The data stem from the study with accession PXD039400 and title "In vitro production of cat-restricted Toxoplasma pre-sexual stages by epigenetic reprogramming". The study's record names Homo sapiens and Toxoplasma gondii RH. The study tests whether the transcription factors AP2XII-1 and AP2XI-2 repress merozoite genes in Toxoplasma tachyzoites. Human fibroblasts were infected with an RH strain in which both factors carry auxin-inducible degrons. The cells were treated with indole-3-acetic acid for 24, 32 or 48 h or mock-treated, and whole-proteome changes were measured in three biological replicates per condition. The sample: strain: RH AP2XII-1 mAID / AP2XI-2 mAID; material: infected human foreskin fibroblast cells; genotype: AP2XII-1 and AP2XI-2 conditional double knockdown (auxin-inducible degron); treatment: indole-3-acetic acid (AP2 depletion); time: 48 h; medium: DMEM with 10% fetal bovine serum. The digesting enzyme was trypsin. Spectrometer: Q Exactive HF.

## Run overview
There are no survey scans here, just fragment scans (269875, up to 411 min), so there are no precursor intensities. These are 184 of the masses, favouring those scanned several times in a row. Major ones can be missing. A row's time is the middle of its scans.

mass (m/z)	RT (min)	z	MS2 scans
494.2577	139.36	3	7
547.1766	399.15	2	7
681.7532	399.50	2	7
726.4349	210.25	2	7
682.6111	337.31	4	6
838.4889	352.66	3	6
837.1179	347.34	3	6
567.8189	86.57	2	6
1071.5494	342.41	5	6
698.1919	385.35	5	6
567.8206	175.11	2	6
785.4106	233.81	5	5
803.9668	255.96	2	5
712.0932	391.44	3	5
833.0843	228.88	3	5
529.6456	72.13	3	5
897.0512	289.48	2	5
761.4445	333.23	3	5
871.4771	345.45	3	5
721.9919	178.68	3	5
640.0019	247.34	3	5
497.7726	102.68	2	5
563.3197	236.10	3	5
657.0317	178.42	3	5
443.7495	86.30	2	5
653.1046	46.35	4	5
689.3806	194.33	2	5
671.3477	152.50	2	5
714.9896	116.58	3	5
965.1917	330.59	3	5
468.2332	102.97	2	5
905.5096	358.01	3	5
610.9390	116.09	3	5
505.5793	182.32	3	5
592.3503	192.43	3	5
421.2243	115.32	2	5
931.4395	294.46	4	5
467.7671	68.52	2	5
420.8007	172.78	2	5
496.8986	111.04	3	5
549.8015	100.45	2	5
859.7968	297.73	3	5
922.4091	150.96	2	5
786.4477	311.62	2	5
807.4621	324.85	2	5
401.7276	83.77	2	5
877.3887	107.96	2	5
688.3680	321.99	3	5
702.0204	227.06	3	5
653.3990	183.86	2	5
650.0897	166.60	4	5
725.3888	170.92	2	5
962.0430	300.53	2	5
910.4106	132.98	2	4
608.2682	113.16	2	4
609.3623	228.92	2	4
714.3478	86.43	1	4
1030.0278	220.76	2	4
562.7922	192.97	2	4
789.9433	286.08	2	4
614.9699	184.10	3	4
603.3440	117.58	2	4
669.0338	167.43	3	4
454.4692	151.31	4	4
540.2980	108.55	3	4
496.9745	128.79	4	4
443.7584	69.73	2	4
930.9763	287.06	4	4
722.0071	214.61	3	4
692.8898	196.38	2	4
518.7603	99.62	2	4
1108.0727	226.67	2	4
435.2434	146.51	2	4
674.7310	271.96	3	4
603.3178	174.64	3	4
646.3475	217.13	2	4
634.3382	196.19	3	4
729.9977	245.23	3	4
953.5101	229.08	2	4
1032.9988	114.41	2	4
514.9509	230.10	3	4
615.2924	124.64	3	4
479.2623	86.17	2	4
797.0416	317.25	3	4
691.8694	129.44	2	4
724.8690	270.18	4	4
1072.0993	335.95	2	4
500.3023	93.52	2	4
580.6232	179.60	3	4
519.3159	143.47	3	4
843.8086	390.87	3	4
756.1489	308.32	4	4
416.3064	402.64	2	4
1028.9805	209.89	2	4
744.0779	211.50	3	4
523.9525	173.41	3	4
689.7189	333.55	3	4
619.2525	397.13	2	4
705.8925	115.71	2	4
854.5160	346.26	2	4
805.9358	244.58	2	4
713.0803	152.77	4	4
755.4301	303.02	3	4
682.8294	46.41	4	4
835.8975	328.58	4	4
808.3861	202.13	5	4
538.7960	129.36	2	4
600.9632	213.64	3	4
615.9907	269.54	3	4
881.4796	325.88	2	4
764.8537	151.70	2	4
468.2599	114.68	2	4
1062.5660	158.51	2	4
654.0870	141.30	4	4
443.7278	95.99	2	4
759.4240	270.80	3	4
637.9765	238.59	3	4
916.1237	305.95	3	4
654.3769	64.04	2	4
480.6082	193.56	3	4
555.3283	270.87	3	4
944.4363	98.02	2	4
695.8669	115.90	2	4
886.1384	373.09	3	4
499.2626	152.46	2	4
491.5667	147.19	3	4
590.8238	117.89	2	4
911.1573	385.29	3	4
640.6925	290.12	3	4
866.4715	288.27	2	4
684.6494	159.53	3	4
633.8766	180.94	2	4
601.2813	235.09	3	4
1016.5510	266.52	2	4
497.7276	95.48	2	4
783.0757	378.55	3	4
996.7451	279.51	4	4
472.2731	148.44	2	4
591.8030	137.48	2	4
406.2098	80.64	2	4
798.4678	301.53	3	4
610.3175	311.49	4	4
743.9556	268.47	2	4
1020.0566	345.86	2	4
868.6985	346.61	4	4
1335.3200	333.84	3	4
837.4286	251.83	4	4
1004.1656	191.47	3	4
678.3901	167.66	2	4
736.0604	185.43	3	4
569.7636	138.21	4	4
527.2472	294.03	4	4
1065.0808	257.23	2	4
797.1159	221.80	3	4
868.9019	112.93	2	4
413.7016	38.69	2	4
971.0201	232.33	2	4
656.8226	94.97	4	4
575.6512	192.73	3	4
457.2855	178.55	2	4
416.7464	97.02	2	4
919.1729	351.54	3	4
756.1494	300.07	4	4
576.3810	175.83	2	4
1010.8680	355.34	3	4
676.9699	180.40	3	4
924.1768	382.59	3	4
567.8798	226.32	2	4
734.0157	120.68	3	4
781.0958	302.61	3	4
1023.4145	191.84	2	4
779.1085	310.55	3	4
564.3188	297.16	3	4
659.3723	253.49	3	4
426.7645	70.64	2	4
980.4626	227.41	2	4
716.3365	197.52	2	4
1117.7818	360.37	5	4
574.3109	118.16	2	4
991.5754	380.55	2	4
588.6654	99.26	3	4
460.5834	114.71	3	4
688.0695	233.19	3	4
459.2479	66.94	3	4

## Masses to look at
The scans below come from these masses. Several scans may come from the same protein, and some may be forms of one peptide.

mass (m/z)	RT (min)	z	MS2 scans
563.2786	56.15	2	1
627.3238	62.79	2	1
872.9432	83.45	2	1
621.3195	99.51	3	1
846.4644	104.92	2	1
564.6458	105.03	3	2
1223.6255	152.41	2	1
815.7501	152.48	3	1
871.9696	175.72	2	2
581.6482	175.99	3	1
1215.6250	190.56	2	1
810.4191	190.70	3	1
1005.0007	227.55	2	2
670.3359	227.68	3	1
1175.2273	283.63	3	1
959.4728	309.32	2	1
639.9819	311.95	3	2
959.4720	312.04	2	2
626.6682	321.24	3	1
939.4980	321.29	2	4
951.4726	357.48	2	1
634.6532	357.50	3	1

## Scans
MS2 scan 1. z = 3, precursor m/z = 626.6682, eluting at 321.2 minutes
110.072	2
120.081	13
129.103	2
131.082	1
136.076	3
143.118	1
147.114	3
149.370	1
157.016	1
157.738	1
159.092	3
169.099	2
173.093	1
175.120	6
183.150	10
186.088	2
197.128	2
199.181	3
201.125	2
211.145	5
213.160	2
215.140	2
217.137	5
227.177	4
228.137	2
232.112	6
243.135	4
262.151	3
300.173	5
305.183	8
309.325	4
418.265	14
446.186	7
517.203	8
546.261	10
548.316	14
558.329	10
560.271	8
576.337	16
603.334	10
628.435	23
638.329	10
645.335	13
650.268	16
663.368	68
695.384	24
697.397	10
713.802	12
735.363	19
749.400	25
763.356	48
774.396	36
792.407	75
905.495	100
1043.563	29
Rank 1: C[+57.0215]VWFGLPLLESGTLGTK
Probability correct: 99%
Annotated peaks:
- 147.114: y1
- 305.183: y3
- 418.265: y4
- 576.337: y6
- 663.368: y7
- 792.407: y8
- 905.495: y9
- 558.329: y11(2+)
- 446.186: b3
- 650.268: b5
- 763.356: b6
- 129.103: y1-H2O
- 201.125: y4-NH3(2+)
- 774.396: y8-H2O
- 232.112: a2
- 735.363: a6
- 183.150: LP-CO internal
- 197.128: TL-H2O internal
- 199.181: LL-CO internal
- 211.145: LP internal
- 215.140: TL internal
- 227.177: LL internal
- 243.135: LE internal
- 120.081: immonium F
- 159.092: immonium W

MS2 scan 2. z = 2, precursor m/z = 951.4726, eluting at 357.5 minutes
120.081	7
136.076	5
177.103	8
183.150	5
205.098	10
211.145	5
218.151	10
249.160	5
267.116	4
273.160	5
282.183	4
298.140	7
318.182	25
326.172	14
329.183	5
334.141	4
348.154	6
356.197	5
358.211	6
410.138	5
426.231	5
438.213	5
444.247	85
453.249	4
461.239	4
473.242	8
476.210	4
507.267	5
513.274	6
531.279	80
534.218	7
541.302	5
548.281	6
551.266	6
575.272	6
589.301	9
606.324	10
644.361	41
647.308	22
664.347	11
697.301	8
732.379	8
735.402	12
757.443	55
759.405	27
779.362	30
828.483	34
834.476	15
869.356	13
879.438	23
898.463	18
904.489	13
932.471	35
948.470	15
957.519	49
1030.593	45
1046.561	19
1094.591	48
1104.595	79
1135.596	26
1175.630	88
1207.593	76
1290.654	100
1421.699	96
Rank 1: GFLYMDAFEALLSPEAK
Probability correct: 99%
Annotated peaks:
- 218.151: y2
- 444.247: y4
- 531.279: y5
- 644.361: y6
- 757.443: y7
- 828.483: y8
- 957.519: y9
- 1104.595: y10
- 1175.630: y11
- 1290.654: y12
- 1421.699: y13
- 205.098: b2
- 318.182: b3
- 329.183: y3-H2O
- 426.231: y4-H2O
- 513.274: y5-H2O
- 177.103: a2
- 298.140: PEA internal
- 334.141: DAF internal
- 348.154: AFE internal
- 410.138: YMD internal
- 461.239: FEAL internal
- 120.081: immonium F
- 136.076: immonium Y

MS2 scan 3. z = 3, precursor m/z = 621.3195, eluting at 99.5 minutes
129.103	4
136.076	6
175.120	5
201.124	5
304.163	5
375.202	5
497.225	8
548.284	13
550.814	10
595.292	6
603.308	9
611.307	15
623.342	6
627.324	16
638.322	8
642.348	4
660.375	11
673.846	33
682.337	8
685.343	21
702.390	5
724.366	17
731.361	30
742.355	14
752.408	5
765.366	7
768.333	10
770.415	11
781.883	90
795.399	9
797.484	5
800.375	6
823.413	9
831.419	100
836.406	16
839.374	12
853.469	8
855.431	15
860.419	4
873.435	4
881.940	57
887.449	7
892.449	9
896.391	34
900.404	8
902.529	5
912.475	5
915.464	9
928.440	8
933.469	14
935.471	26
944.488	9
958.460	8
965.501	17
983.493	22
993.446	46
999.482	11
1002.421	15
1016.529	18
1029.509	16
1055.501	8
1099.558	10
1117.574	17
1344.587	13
Rank 1: VTVTDMDRIEVSNLNR
Probability correct: 98%
Annotated peaks:
- 175.120: y1
- 702.390: y6
- 550.814: y9(2+)
- 731.361: y12(2+)
- 781.883: y13(2+)
- 881.940: y15(2+)
- 201.124: b2
- 873.435: y15-NH3(2+)

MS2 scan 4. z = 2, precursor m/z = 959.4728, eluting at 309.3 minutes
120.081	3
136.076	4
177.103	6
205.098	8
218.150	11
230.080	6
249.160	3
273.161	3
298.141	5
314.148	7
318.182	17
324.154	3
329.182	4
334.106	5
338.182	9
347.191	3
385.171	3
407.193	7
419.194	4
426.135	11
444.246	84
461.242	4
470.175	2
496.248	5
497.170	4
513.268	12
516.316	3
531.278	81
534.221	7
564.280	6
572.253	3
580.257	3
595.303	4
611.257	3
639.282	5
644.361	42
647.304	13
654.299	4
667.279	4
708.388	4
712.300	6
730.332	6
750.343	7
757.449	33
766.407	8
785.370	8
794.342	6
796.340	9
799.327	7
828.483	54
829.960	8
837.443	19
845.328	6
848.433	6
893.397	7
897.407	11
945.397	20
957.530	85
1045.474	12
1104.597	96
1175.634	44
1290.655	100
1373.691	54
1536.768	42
Relative to scan 2, this peptide measures about 16.00 Da heavier. Recurring here: scan 2's y5, y6, y7, y8, y9, y10, y11 and y12.
Rank 1: GFLYM[+15.9949]DAFEALLSPEAK
Probability correct: 99%
Annotated peaks:
- 218.150: y2
- 347.191: y3
- 444.246: y4
- 531.278: y5
- 644.361: y6
- 757.449: y7
- 828.483: y8
- 957.530: y9
- 1104.597: y10
- 1175.634: y11
- 1290.655: y12
- 205.098: b2
- 318.182: b3
- 329.182: y3-H2O
- 513.268: y5-H2O
- 1373.691: y13-CH4SO
- 1536.768: y14-CH4SO
- 564.280: b5-CH4SO
- 750.343: b7-CH4SO
- 796.340: b7-H2O
- 177.103: a2
- 298.141: PEA internal
- 334.106: M[+15.9949]DA internal
- 385.171: SPEA internal
- 419.194: AFEA internal
- 426.135: YM[+15.9949]D internal
- 461.242: FEAL internal
- 497.170: YM[+15.9949]DA internal
- 120.081: immonium F
- 136.076: immonium Y

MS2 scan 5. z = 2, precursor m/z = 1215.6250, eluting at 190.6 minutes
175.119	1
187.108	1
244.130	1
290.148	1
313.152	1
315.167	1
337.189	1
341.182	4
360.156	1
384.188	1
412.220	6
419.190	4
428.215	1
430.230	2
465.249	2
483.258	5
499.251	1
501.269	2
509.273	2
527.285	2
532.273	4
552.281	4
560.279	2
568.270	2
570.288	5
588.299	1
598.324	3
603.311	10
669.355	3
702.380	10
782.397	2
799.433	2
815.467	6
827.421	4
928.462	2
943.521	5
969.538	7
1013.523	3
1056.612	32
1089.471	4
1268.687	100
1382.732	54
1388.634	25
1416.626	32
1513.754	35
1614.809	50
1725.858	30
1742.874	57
Rank 1: SVTAAASVQTMNPDLQIVALEDR isolated at M+1
Probability correct: 99%
Annotated peaks:
- 175.119: y1
- 290.148: y2
- 419.190: y3
- 532.273: y4
- 603.311: y5
- 702.380: y6
- 815.467: y7
- 943.521: y8
- 1056.612: y9
- 1268.687: y11
- 1382.732: y12
- 1513.754: y13
- 1742.874: y15
- 187.108: b2
- 430.230: b5
- 501.269: b6
- 588.299: b7
- 1725.858: y15-NH3
- 341.182: b4-H2O
- 412.220: b5-H2O
- 483.258: b6-H2O
- 570.288: b7-H2O
- 669.355: b8-H2O
- 244.130: TAA internal
- 315.167: SVQ internal

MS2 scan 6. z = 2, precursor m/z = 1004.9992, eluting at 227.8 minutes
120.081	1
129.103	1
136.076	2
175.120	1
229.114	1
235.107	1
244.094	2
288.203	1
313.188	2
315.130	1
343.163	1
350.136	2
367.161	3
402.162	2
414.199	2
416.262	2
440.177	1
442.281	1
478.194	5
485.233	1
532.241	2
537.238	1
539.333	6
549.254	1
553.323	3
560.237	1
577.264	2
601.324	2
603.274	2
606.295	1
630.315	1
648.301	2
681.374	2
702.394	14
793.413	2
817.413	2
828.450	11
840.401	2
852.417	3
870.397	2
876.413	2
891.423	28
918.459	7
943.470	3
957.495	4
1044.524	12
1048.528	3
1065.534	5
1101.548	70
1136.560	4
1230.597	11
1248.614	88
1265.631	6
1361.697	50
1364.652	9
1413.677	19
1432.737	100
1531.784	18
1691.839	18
Rank 1: YADQVALFGSEFQHALGR
Probability correct: 99%
Annotated peaks:
- 175.120: y1
- 416.262: y4
- 553.323: y5
- 828.450: y7
- 957.495: y8
- 1044.524: y9
- 1101.548: y10
- 1248.614: y11
- 1361.697: y12
- 1432.737: y13
- 235.107: b2
- 350.136: b3
- 478.194: b4
- 577.264: b5
- 648.301: b6
- 1230.597: y11-H2O
- 560.237: b5-NH3
- 891.423: b8-NH3
- 244.094: DQ internal
- 315.130: ADQ internal
- 343.163: DQV internal
- 414.199: ADQV internal
- 120.081: immonium F
- 136.076: immonium Y

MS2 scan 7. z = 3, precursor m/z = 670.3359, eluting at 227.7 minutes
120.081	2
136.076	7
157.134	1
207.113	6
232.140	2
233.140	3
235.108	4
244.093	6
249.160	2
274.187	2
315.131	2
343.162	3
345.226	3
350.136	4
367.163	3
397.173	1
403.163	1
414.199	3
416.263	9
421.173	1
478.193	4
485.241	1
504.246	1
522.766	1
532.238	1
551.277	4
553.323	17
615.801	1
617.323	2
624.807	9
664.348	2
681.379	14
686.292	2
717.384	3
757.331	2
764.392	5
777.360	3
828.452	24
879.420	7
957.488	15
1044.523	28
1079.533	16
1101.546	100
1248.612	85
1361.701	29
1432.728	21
Same neutral mass as scan 6, in a different charge state and at about the same time. Recurring here: scan 6's y5, y7, y8, y9, y10, y11, y12 and y13.
Rank 1: YADQVALFGSEFQHALGR
Probability correct: 99%
Annotated peaks:
- 232.140: y2
- 345.226: y3
- 416.263: y4
- 553.323: y5
- 681.379: y6
- 828.452: y7
- 957.488: y8
- 1044.523: y9
- 522.766: y9(2+)
- 1101.546: y10
- 551.277: y10(2+)
- 1248.612: y11
- 624.807: y11(2+)
- 1361.701: y12
- 1432.728: y13
- 235.108: b2
- 350.136: b3
- 478.193: b4
- 664.348: y6-NH3
- 615.801: y11-H2O(2+)
- 207.113: a2
- 244.093: DQ internal
- 315.131: ADQ internal
- 343.162: DQV internal
- 414.199: ADQV internal
- 421.173: FGSE internal
- 120.081: immonium F
- 136.076: immonium Y

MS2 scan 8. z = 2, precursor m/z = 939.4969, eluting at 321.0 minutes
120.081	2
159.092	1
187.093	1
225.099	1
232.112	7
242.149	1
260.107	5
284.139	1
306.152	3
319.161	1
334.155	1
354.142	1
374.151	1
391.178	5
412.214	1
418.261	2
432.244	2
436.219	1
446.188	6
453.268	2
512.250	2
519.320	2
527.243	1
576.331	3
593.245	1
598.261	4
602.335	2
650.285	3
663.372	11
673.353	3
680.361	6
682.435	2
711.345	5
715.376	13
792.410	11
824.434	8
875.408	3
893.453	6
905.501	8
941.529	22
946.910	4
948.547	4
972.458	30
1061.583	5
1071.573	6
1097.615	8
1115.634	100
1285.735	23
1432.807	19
The same neutral mass as scan 1, at another charge and at about the same time. Recurring here: that scan's b3, y4, y6, y7, y8 and y9.
Rank 1: C[+57.0215]VWFGLPLLESGTLGTK
Probability correct: 99%
Annotated peaks:
- 418.261: y4
- 519.320: y5
- 576.331: y6
- 663.372: y7
- 792.410: y8
- 905.501: y9
- 1115.634: y11
- 1285.735: y13
- 1432.807: y14
- 260.107: b2
- 446.188: b3
- 593.245: b4
- 650.285: b5
- 1097.615: y11-H2O
- 232.112: a2
- 334.155: WF internal
- 391.178: WFG internal
- 120.081: immonium F
- 159.092: immonium W

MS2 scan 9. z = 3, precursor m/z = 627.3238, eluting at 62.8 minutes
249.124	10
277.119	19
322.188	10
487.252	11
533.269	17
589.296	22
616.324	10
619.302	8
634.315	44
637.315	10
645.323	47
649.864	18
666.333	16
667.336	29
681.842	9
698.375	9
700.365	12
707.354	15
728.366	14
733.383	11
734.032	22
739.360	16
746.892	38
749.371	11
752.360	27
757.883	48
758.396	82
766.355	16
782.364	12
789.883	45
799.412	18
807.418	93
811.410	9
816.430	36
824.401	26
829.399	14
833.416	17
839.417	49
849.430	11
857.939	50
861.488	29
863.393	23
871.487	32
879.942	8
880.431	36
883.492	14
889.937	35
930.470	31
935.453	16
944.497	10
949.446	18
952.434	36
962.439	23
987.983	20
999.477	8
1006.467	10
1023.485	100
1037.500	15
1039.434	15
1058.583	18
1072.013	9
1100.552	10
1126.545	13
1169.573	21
Rank 1: VTVTDM[+15.9949]DRIEVSNLNR isolated at M+2
Probability correct: 85%
Competing matches: anything else, 15%
Annotated peaks:
- 739.360: y12(2+)
- 789.883: y13(2+)
- 839.417: y14(2+)
- 889.937: y15(2+)
- 681.842: b12(2+)
- 757.883: y13-CH4SO(2+)
- 807.418: y14-CH4SO(2+)
- 857.939: y15-CH4SO(2+)

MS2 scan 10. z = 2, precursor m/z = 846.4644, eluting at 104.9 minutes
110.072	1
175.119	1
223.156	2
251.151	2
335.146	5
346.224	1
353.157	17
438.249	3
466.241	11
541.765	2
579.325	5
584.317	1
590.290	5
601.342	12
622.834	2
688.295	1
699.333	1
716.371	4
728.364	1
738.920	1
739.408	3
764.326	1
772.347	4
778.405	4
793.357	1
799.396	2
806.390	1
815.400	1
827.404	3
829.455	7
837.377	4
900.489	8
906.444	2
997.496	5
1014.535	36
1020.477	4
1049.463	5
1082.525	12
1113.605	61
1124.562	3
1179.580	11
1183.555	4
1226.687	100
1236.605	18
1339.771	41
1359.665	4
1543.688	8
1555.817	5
Rank 1: SQHIIVNALDNIQAR
Probability correct: 99%
Annotated peaks:
- 175.119: y1
- 601.342: y5
- 716.371: y6
- 829.455: y7
- 900.489: y8
- 1014.535: y9
- 1113.605: y10
- 1226.687: y11
- 1339.771: y12
- 738.920: y13(2+)
- 353.157: b3
- 466.241: b4
- 579.325: b5
- 584.317: y5-NH3
- 335.146: b3-H2O
- 438.249: a4
- 223.156: HI-CO internal
- 251.151: HI internal
- 110.072: immonium H
Probably mixed in: SSEQTEEPVLSIGPPGEASDTHIR, charge 3, m/z 846.08; its peaks: y6 728.364, y10 1082.525, y11 1179.580, y12 1236.605

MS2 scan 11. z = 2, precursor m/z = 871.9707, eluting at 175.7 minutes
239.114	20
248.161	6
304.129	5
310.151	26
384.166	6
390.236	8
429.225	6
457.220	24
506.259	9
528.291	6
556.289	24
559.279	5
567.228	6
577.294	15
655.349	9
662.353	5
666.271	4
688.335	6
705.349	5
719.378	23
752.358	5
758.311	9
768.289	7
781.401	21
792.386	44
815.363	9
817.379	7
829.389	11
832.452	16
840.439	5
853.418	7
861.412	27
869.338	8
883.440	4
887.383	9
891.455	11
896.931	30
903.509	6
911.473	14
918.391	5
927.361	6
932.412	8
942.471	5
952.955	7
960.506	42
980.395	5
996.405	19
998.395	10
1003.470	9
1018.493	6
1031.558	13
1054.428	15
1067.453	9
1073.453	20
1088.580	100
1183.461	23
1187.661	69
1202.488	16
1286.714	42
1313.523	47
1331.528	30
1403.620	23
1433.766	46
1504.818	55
Rank 1: THAFVVGAGALGC[+57.0215]ELLK
Probability correct: 99%
Annotated peaks:
- 662.353: y5
- 719.378: y6
- 832.452: y7
- 903.509: y8
- 960.506: y9
- 1031.558: y10
- 1088.580: y11
- 1187.661: y12
- 1286.714: y13
- 1433.766: y14
- 1504.818: y15
- 239.114: b2
- 310.151: b3
- 457.220: b4
- 556.289: b5
- 655.349: b6
- 840.439: b9
- 911.473: b10
- 429.225: a4
- 528.291: a5

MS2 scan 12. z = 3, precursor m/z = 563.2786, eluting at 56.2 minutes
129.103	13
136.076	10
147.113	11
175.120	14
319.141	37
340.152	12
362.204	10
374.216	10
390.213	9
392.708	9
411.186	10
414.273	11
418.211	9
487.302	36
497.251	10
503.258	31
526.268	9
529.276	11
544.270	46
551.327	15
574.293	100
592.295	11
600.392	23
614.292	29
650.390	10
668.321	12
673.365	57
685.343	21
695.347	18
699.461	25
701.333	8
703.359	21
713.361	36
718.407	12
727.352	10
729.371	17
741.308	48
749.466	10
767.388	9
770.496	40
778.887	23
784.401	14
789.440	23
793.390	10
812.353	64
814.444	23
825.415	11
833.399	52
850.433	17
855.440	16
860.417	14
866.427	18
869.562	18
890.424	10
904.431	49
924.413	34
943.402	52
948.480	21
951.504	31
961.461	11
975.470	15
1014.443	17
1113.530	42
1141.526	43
Rank 1: AGSQQAAVAAC[+57.0215]VAEAQR
Probability correct: 99%
Annotated peaks:
- 175.120: y1
- 374.216: y3
- 503.258: y4
- 574.293: y5
- 673.365: y6
- 833.399: y7
- 904.431: y8
- 975.470: y9
- 614.292: b7
- 713.361: b8
- 784.401: b9
- 855.440: b10
- 695.347: b8-H2O

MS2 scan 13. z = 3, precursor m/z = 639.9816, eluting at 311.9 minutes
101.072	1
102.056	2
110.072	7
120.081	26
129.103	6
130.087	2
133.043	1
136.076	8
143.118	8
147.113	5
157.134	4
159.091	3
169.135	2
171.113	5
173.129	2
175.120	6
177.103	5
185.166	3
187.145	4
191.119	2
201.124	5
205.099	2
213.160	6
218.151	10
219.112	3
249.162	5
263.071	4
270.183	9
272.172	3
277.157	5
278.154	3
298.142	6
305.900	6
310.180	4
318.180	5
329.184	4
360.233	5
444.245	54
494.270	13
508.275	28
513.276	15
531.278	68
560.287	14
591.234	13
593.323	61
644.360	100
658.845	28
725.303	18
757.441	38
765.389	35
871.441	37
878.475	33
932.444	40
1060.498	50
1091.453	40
Same neutral mass as scan 4, at another charge, but 3 min later. Shared peaks include that scan's b2, b3, y2, y4, y5, y6 and y7.
Rank 1: GFLYM[+15.9949]DAFEALLSPEAK
Probability correct: 99%
Annotated peaks:
- 147.113: y1
- 218.151: y2
- 444.245: y4
- 531.278: y5
- 644.360: y6
- 757.441: y7
- 205.099: b2
- 318.180: b3
- 129.103: y1-H2O
- 130.087: y1-NH3
- 201.124: y2-NH3
- 329.184: y3-H2O
- 513.276: y5-H2O
- 725.303: b6-H2O
- 177.103: a2
- 191.119: AF-CO internal
- 219.112: AF internal
- 249.162: LY-CO internal
- 263.071: M[+15.9949]D internal
- 277.157: LY internal
- 298.142: PEA internal
- 102.056: immonium E
- 120.081: immonium F
- 136.076: immonium Y

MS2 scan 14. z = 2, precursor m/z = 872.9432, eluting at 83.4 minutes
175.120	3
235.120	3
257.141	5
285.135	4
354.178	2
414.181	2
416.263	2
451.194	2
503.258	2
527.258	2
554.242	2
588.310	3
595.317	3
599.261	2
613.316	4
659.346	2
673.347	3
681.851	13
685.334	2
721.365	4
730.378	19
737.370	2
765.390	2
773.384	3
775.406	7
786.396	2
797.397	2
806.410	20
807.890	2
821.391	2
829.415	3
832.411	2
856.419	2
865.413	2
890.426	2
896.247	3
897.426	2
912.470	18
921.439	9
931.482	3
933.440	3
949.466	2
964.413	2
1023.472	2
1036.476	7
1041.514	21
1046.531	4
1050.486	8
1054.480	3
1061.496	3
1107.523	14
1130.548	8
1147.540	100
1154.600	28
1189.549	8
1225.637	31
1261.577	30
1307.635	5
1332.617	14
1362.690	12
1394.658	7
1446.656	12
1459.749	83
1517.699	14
Rank 1: HFPHAIEHTIEWAR isolated at M+1
Probability correct: 99%
Annotated peaks:
- 175.120: y1
- 775.406: y6
- 912.470: y7
- 1041.514: y8
- 1154.600: y9
- 1225.637: y10
- 613.316: y10(2+)
- 1362.690: y11
- 681.851: y11(2+)
- 1459.749: y12
- 730.378: y12(2+)
- 285.135: b2
- 832.411: b7
- 721.365: y12-H2O(2+)
- 257.141: a2
- 235.120: PH internal

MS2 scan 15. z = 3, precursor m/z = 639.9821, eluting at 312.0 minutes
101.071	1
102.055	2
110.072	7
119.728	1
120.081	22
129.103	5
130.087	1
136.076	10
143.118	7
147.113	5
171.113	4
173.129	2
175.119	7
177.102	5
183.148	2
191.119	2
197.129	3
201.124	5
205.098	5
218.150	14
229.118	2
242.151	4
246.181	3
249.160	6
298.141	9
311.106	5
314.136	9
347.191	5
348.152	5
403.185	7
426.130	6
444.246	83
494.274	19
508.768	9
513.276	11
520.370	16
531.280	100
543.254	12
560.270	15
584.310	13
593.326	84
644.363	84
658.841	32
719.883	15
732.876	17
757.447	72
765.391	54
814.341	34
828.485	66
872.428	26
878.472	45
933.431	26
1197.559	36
Same precursor as scan 13 and at about the same time. Shared peaks include that scan's b2, y1, y2, y4, y5, y6 and y7.
Rank 1: GFLYM[+15.9949]DAFEALLSPEAK
Probability correct: 99%
Annotated peaks:
- 147.113: y1
- 218.150: y2
- 347.191: y3
- 444.246: y4
- 531.280: y5
- 644.363: y6
- 757.447: y7
- 828.485: y8
- 205.098: b2
- 814.341: b7
- 129.103: y1-H2O
- 130.087: y1-NH3
- 201.124: y2-NH3
- 177.102: a2
- 298.141: PEA internal
- 311.106: YM[+15.9949] internal
- 314.136: SPE internal
- 102.055: immonium E
- 120.081: immonium F
- 136.076: immonium Y

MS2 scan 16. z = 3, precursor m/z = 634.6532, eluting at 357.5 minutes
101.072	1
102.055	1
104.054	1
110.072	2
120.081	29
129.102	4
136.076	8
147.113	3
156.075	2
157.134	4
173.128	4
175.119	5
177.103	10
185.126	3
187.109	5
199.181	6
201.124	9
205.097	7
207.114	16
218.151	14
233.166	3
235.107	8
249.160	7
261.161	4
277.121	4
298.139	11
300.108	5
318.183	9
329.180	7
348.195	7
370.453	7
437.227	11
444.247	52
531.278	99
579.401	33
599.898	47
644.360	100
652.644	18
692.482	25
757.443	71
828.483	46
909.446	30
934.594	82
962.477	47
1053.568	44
The same neutral mass as scan 2, at another charge and at about the same time. Shared peaks include scan 2's b2, b3, y2, y4, y5, y6, y7 and y8.
Rank 1: GFLYMDAFEALLSPEAK
Probability correct: 99%
Annotated peaks:
- 147.113: y1
- 218.151: y2
- 444.247: y4
- 531.278: y5
- 644.360: y6
- 757.443: y7
- 828.483: y8
- 205.097: b2
- 318.183: b3
- 129.102: y1-H2O
- 201.124: y2-NH3
- 329.180: y3-H2O
- 177.103: a2
- 233.166: FL-CO internal
- 261.161: FL internal
- 277.121: FE internal
- 298.139: PEA internal
- 102.055: immonium E
- 104.054: immonium M
- 120.081: immonium F
- 136.076: immonium Y

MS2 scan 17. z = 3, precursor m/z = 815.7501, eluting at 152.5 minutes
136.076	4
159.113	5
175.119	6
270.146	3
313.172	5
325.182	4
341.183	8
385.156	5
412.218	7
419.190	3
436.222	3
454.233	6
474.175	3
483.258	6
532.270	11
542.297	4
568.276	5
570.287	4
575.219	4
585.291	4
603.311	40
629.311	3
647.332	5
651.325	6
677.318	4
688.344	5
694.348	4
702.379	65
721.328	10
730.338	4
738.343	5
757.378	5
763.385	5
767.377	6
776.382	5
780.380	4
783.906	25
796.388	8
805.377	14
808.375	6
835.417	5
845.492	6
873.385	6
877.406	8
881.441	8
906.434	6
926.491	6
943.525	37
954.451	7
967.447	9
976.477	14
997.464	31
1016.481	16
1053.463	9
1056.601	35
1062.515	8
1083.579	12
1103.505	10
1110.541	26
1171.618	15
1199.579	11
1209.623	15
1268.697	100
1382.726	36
Rank 1: SVTAAASVQTM[+15.9949]NPDLQIVALEDR
Probability correct: 90%
Annotated peaks:
- 175.119: y1
- 419.190: y3
- 532.270: y4
- 603.311: y5
- 702.379: y6
- 943.525: y8
- 1056.601: y9
- 1171.618: y10
- 1268.697: y11
- 1382.726: y12
- 585.291: y5-H2O
- 926.491: y8-NH3
- 270.146: b3-H2O
- 341.183: b4-H2O
- 412.218: b5-H2O
- 483.258: b6-H2O
- 570.287: b7-H2O
- 159.113: a2
- 454.233: PDLQ internal

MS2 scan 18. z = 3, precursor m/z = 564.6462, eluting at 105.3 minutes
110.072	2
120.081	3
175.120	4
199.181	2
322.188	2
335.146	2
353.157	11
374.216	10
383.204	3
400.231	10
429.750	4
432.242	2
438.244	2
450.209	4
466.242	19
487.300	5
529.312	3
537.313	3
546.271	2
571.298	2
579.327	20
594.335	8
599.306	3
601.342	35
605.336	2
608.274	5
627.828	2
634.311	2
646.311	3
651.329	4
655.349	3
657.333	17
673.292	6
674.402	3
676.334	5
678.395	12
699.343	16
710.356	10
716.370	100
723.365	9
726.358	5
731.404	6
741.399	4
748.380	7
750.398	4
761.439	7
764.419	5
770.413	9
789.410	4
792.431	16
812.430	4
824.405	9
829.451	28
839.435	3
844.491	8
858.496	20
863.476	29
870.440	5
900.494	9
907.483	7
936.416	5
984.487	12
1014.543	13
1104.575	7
The same neutral mass as scan 10, at another charge and at about the same time. Recurring here: that scan's b4, b5, y1, y5, y6, y7, y8 and y9.
Rank 1: SQHIIVNALDNIQAR
Probability correct: 99%
Annotated peaks:
- 175.120: y1
- 374.216: y3
- 487.300: y4
- 601.342: y5
- 716.370: y6
- 829.451: y7
- 900.494: y8
- 1014.543: y9
- 353.157: b3
- 466.242: b4
- 579.327: b5
- 678.395: b6
- 792.431: b7
- 863.476: b8
- 432.242: b8(2+)
- 699.343: y6-NH3
- 812.430: y7-NH3
- 605.336: y11-NH3(2+)
- 335.146: b3-H2O
- 750.398: b14-H2O(2+)
- 438.244: a4
- 110.072: immonium H

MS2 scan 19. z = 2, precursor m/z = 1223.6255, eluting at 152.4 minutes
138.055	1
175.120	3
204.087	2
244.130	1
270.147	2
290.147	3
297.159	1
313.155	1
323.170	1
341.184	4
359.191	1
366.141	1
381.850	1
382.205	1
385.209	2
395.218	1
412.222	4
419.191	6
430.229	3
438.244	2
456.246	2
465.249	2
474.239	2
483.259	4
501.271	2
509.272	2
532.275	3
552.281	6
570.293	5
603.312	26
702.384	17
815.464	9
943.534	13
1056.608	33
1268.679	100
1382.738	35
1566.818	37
Rank 1: SVTAAASVQTM[+15.9949]NPDLQIVALEDR isolated at M+1
Probability correct: 98%
Annotated peaks:
- 175.120: y1
- 290.147: y2
- 419.191: y3
- 532.275: y4
- 603.312: y5
- 702.384: y6
- 815.464: y7
- 943.534: y8
- 1056.608: y9
- 1268.679: y11
- 1382.738: y12
- 359.191: b4
- 430.229: b5
- 501.271: b6
- 1566.818: y14-CH4SO
- 270.147: b3-H2O
- 341.184: b4-H2O
- 412.222: b5-H2O
- 483.259: b6-H2O
- 570.293: b7-H2O
- 244.130: TAA internal

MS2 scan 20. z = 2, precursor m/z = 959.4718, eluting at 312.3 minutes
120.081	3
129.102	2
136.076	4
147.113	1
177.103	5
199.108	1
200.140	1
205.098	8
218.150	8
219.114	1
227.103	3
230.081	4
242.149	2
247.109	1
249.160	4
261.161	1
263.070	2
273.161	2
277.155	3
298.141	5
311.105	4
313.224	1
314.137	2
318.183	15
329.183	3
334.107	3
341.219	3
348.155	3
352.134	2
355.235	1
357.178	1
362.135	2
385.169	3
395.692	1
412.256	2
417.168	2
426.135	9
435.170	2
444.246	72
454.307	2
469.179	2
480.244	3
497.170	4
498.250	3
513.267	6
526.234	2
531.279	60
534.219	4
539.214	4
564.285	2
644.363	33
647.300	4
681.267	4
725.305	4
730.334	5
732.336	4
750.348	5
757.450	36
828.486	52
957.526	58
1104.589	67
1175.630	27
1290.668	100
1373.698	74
The same precursor as scan 4, but 3 min later. The peaks in common include that scan's y5, y6, y7, y8, y9, y10, y11 and y12.
Rank 1: GFLYM[+15.9949]DAFEALLSPEAK
Probability correct: 99%
Annotated peaks:
- 147.113: y1
- 218.150: y2
- 444.246: y4
- 531.279: y5
- 644.363: y6
- 757.450: y7
- 828.486: y8
- 957.526: y9
- 1104.589: y10
- 1175.630: y11
- 1290.668: y12
- 205.098: b2
- 318.183: b3
- 129.102: y1-H2O
- 200.140: y2-H2O
- 329.183: y3-H2O
- 513.267: y5-H2O
- 1373.698: y13-CH4SO
- 564.285: b5-CH4SO
- 725.305: b6-H2O
- 750.348: b7-CH4SO
- 177.103: a2
- 199.108: PE-CO internal
- 219.114: AF internal
- 227.103: PE internal
- 249.160: LY-CO internal
- 261.161: FL internal
- 263.070: M[+15.9949]D internal
- 277.155: LY internal
- 298.141: PEA internal
- 311.105: YM[+15.9949] internal
- 314.137: SPE internal
- 334.107: M[+15.9949]DA internal
- 348.155: AFE internal
- 426.135: YM[+15.9949]D internal
- 497.170: YM[+15.9949]DA internal
- 120.081: immonium F
- 136.076: immonium Y

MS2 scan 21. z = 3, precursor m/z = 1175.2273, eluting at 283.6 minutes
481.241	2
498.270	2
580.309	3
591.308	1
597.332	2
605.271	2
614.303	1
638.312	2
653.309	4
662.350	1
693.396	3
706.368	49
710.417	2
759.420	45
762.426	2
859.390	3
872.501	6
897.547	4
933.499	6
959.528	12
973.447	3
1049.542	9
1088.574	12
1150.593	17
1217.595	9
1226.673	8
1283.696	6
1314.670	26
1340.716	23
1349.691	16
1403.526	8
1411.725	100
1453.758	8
Rank 1: GNVQVVLPFMTQC[+57.0215]YSDSADPPEESIPLC[+57.0215]TLR
Probability correct: 90%
Annotated peaks:
- 759.420: y6
- 872.501: y7
- 959.528: y8
- 1088.574: y9
- 1217.595: y10
- 1411.725: y12
- 706.368: y12(2+)
- 498.270: b5
- 597.332: b6
- 710.417: b7
- 1314.670: b12
- 481.241: b5-NH3
- 580.309: b6-NH3
- 693.396: b7-NH3
- 605.271: PFMTQ internal
- 653.309: PPEESI internal

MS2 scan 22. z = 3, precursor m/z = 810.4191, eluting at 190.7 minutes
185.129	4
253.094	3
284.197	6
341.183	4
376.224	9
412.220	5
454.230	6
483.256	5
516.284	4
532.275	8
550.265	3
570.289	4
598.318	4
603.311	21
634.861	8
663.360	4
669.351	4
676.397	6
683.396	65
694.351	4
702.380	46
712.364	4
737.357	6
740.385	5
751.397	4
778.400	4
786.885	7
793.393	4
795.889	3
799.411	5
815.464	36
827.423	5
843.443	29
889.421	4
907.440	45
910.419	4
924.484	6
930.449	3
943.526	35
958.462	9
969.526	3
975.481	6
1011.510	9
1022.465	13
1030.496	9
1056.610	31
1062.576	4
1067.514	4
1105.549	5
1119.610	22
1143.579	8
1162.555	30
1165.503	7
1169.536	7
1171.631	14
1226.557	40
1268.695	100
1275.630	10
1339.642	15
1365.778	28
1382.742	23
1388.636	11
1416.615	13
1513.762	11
Relative to scan 17, the neutral mass is about 15.99 Da lighter. Shared peaks include scan 17's y4, y5, y6, y8, y9, y10, y11 and y12.
Rank 1: SVTAAASVQTMNPDLQIVALEDR
Probability correct: 90%
Annotated peaks:
- 532.275: y4
- 603.311: y5
- 702.380: y6
- 815.464: y7
- 943.526: y8
- 1056.610: y9
- 1171.631: y10
- 1268.695: y11
- 1382.742: y12
- 1513.762: y13
- 341.183: b4-H2O
- 412.220: b5-H2O
- 483.256: b6-H2O
- 570.289: b7-H2O
- 1030.496: b11-NH3
- 185.129: AL internal
- 284.197: IVA internal
- 454.230: PDLQ internal

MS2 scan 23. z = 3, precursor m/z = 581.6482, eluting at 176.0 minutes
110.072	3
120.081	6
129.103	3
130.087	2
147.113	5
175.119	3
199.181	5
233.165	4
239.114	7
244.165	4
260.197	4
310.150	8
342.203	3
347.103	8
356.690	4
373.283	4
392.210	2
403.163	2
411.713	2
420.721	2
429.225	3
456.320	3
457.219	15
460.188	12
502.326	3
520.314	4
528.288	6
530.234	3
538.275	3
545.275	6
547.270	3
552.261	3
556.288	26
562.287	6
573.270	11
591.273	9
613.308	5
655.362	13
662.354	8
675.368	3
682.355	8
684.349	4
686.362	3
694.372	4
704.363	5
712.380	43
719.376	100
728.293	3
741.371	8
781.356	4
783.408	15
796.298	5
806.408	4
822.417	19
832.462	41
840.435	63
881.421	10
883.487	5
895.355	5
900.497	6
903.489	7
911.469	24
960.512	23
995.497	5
The same neutral mass as scan 11, at another charge and at about the same time. The peaks in common include scan 11's b6, b9, b10, y5, y6, y7, y8 and y9.
Rank 1: THAFVVGAGALGC[+57.0215]ELLK
Probability correct: 99%
Annotated peaks:
- 147.113: y1
- 260.197: y2
- 373.283: y3
- 502.326: y4
- 662.354: y5
- 719.376: y6
- 832.462: y7
- 903.489: y8
- 960.512: y9
- 239.114: b2
- 310.150: b3
- 457.219: b4
- 556.288: b5
- 655.362: b6
- 712.380: b7
- 356.690: b7(2+)
- 783.408: b8
- 392.210: b8(2+)
- 840.435: b9
- 420.721: b9(2+)
- 911.469: b10
- 129.103: y1-H2O
- 130.087: y1-NH3
- 538.275: b5-H2O
- 694.372: b7-H2O
- 822.417: b9-H2O
- 411.713: b9-H2O(2+)
- 429.225: a4
- 347.103: GC[+57.0215]E internal
- 403.163: C[+57.0215]EL internal
- 460.188: LGC[+57.0215]E internal
- 110.072: immonium H
- 120.081: immonium F

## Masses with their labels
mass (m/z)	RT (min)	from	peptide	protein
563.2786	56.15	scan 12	AGSQQAAVAAC[+57.0215]VAEAQR	E1 ubiquitin-activating enzyme (A0A7J6KC41)
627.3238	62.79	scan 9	VTVTDM[+15.9949]DRIEVSNLNR isolated at M+2	E1 ubiquitin-activating enzyme (A0A7J6KC41)
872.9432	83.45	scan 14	HFPHAIEHTIEWAR isolated at M+1	E1 ubiquitin-activating enzyme (A0A7J6KC41)
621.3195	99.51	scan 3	VTVTDMDRIEVSNLNR	E1 ubiquitin-activating enzyme (A0A7J6KC41)
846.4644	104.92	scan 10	SQHIIVNALDNIQAR	E1 ubiquitin-activating enzyme (A0A7J6KC41)
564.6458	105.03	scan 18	SQHIIVNALDNIQAR	E1 ubiquitin-activating enzyme (A0A7J6KC41)
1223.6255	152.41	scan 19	SVTAAASVQTM[+15.9949]NPDLQIVALEDR isolated at M+1	E1 ubiquitin-activating enzyme (A0A7J6KC41)
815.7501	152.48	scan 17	SVTAAASVQTM[+15.9949]NPDLQIVALEDR	E1 ubiquitin-activating enzyme (A0A7J6KC41)
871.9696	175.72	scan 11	THAFVVGAGALGC[+57.0215]ELLK	E1 ubiquitin-activating enzyme (A0A7J6KC41)
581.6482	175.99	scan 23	THAFVVGAGALGC[+57.0215]ELLK	E1 ubiquitin-activating enzyme (A0A7J6KC41)
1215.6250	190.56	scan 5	SVTAAASVQTMNPDLQIVALEDR isolated at M+1	E1 ubiquitin-activating enzyme (A0A7J6KC41)
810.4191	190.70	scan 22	SVTAAASVQTMNPDLQIVALEDR	E1 ubiquitin-activating enzyme (A0A7J6KC41)
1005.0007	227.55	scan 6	YADQVALFGSEFQHALGR	E1 ubiquitin-activating enzyme (A0A7J6KC41)
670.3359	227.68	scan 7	YADQVALFGSEFQHALGR	E1 ubiquitin-activating enzyme (A0A7J6KC41)
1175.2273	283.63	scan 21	GNVQVVLPFMTQC[+57.0215]YSDSADPPEESIPLC[+57.0215]TLR	E1 ubiquitin-activating enzyme (A0A7J6KC41)
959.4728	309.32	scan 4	GFLYM[+15.9949]DAFEALLSPEAK	E1 ubiquitin-activating enzyme (A0A7J6KC41)
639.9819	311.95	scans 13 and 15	GFLYM[+15.9949]DAFEALLSPEAK	E1 ubiquitin-activating enzyme (A0A7J6KC41)
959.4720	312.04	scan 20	GFLYM[+15.9949]DAFEALLSPEAK	E1 ubiquitin-activating enzyme (A0A7J6KC41)
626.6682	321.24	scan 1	C[+57.0215]VWFGLPLLESGTLGTK	E1 ubiquitin-activating enzyme (A0A7J6KC41)
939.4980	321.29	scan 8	C[+57.0215]VWFGLPLLESGTLGTK	E1 ubiquitin-activating enzyme (A0A7J6KC41)
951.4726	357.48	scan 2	GFLYMDAFEALLSPEAK	E1 ubiquitin-activating enzyme (A0A7J6KC41)
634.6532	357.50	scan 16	GFLYMDAFEALLSPEAK	E1 ubiquitin-activating enzyme (A0A7J6KC41)

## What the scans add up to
- Scans 1, 2, 3, 4, 5, 6, 7, 8, 9, 10, 11, 12, 13, 14, 15, 16, 17, 18, 19, 20, 21, 22 and 23: 10 peptides of E1 ubiquitin-activating enzyme (TGRH88_014940, A0A7J6KC41, Toxoplasma gondii). These scans cover residues 334-350, 415-431, 450-484, 501-516, 530-552, 569-583 and 590-651 of its 1092 residues.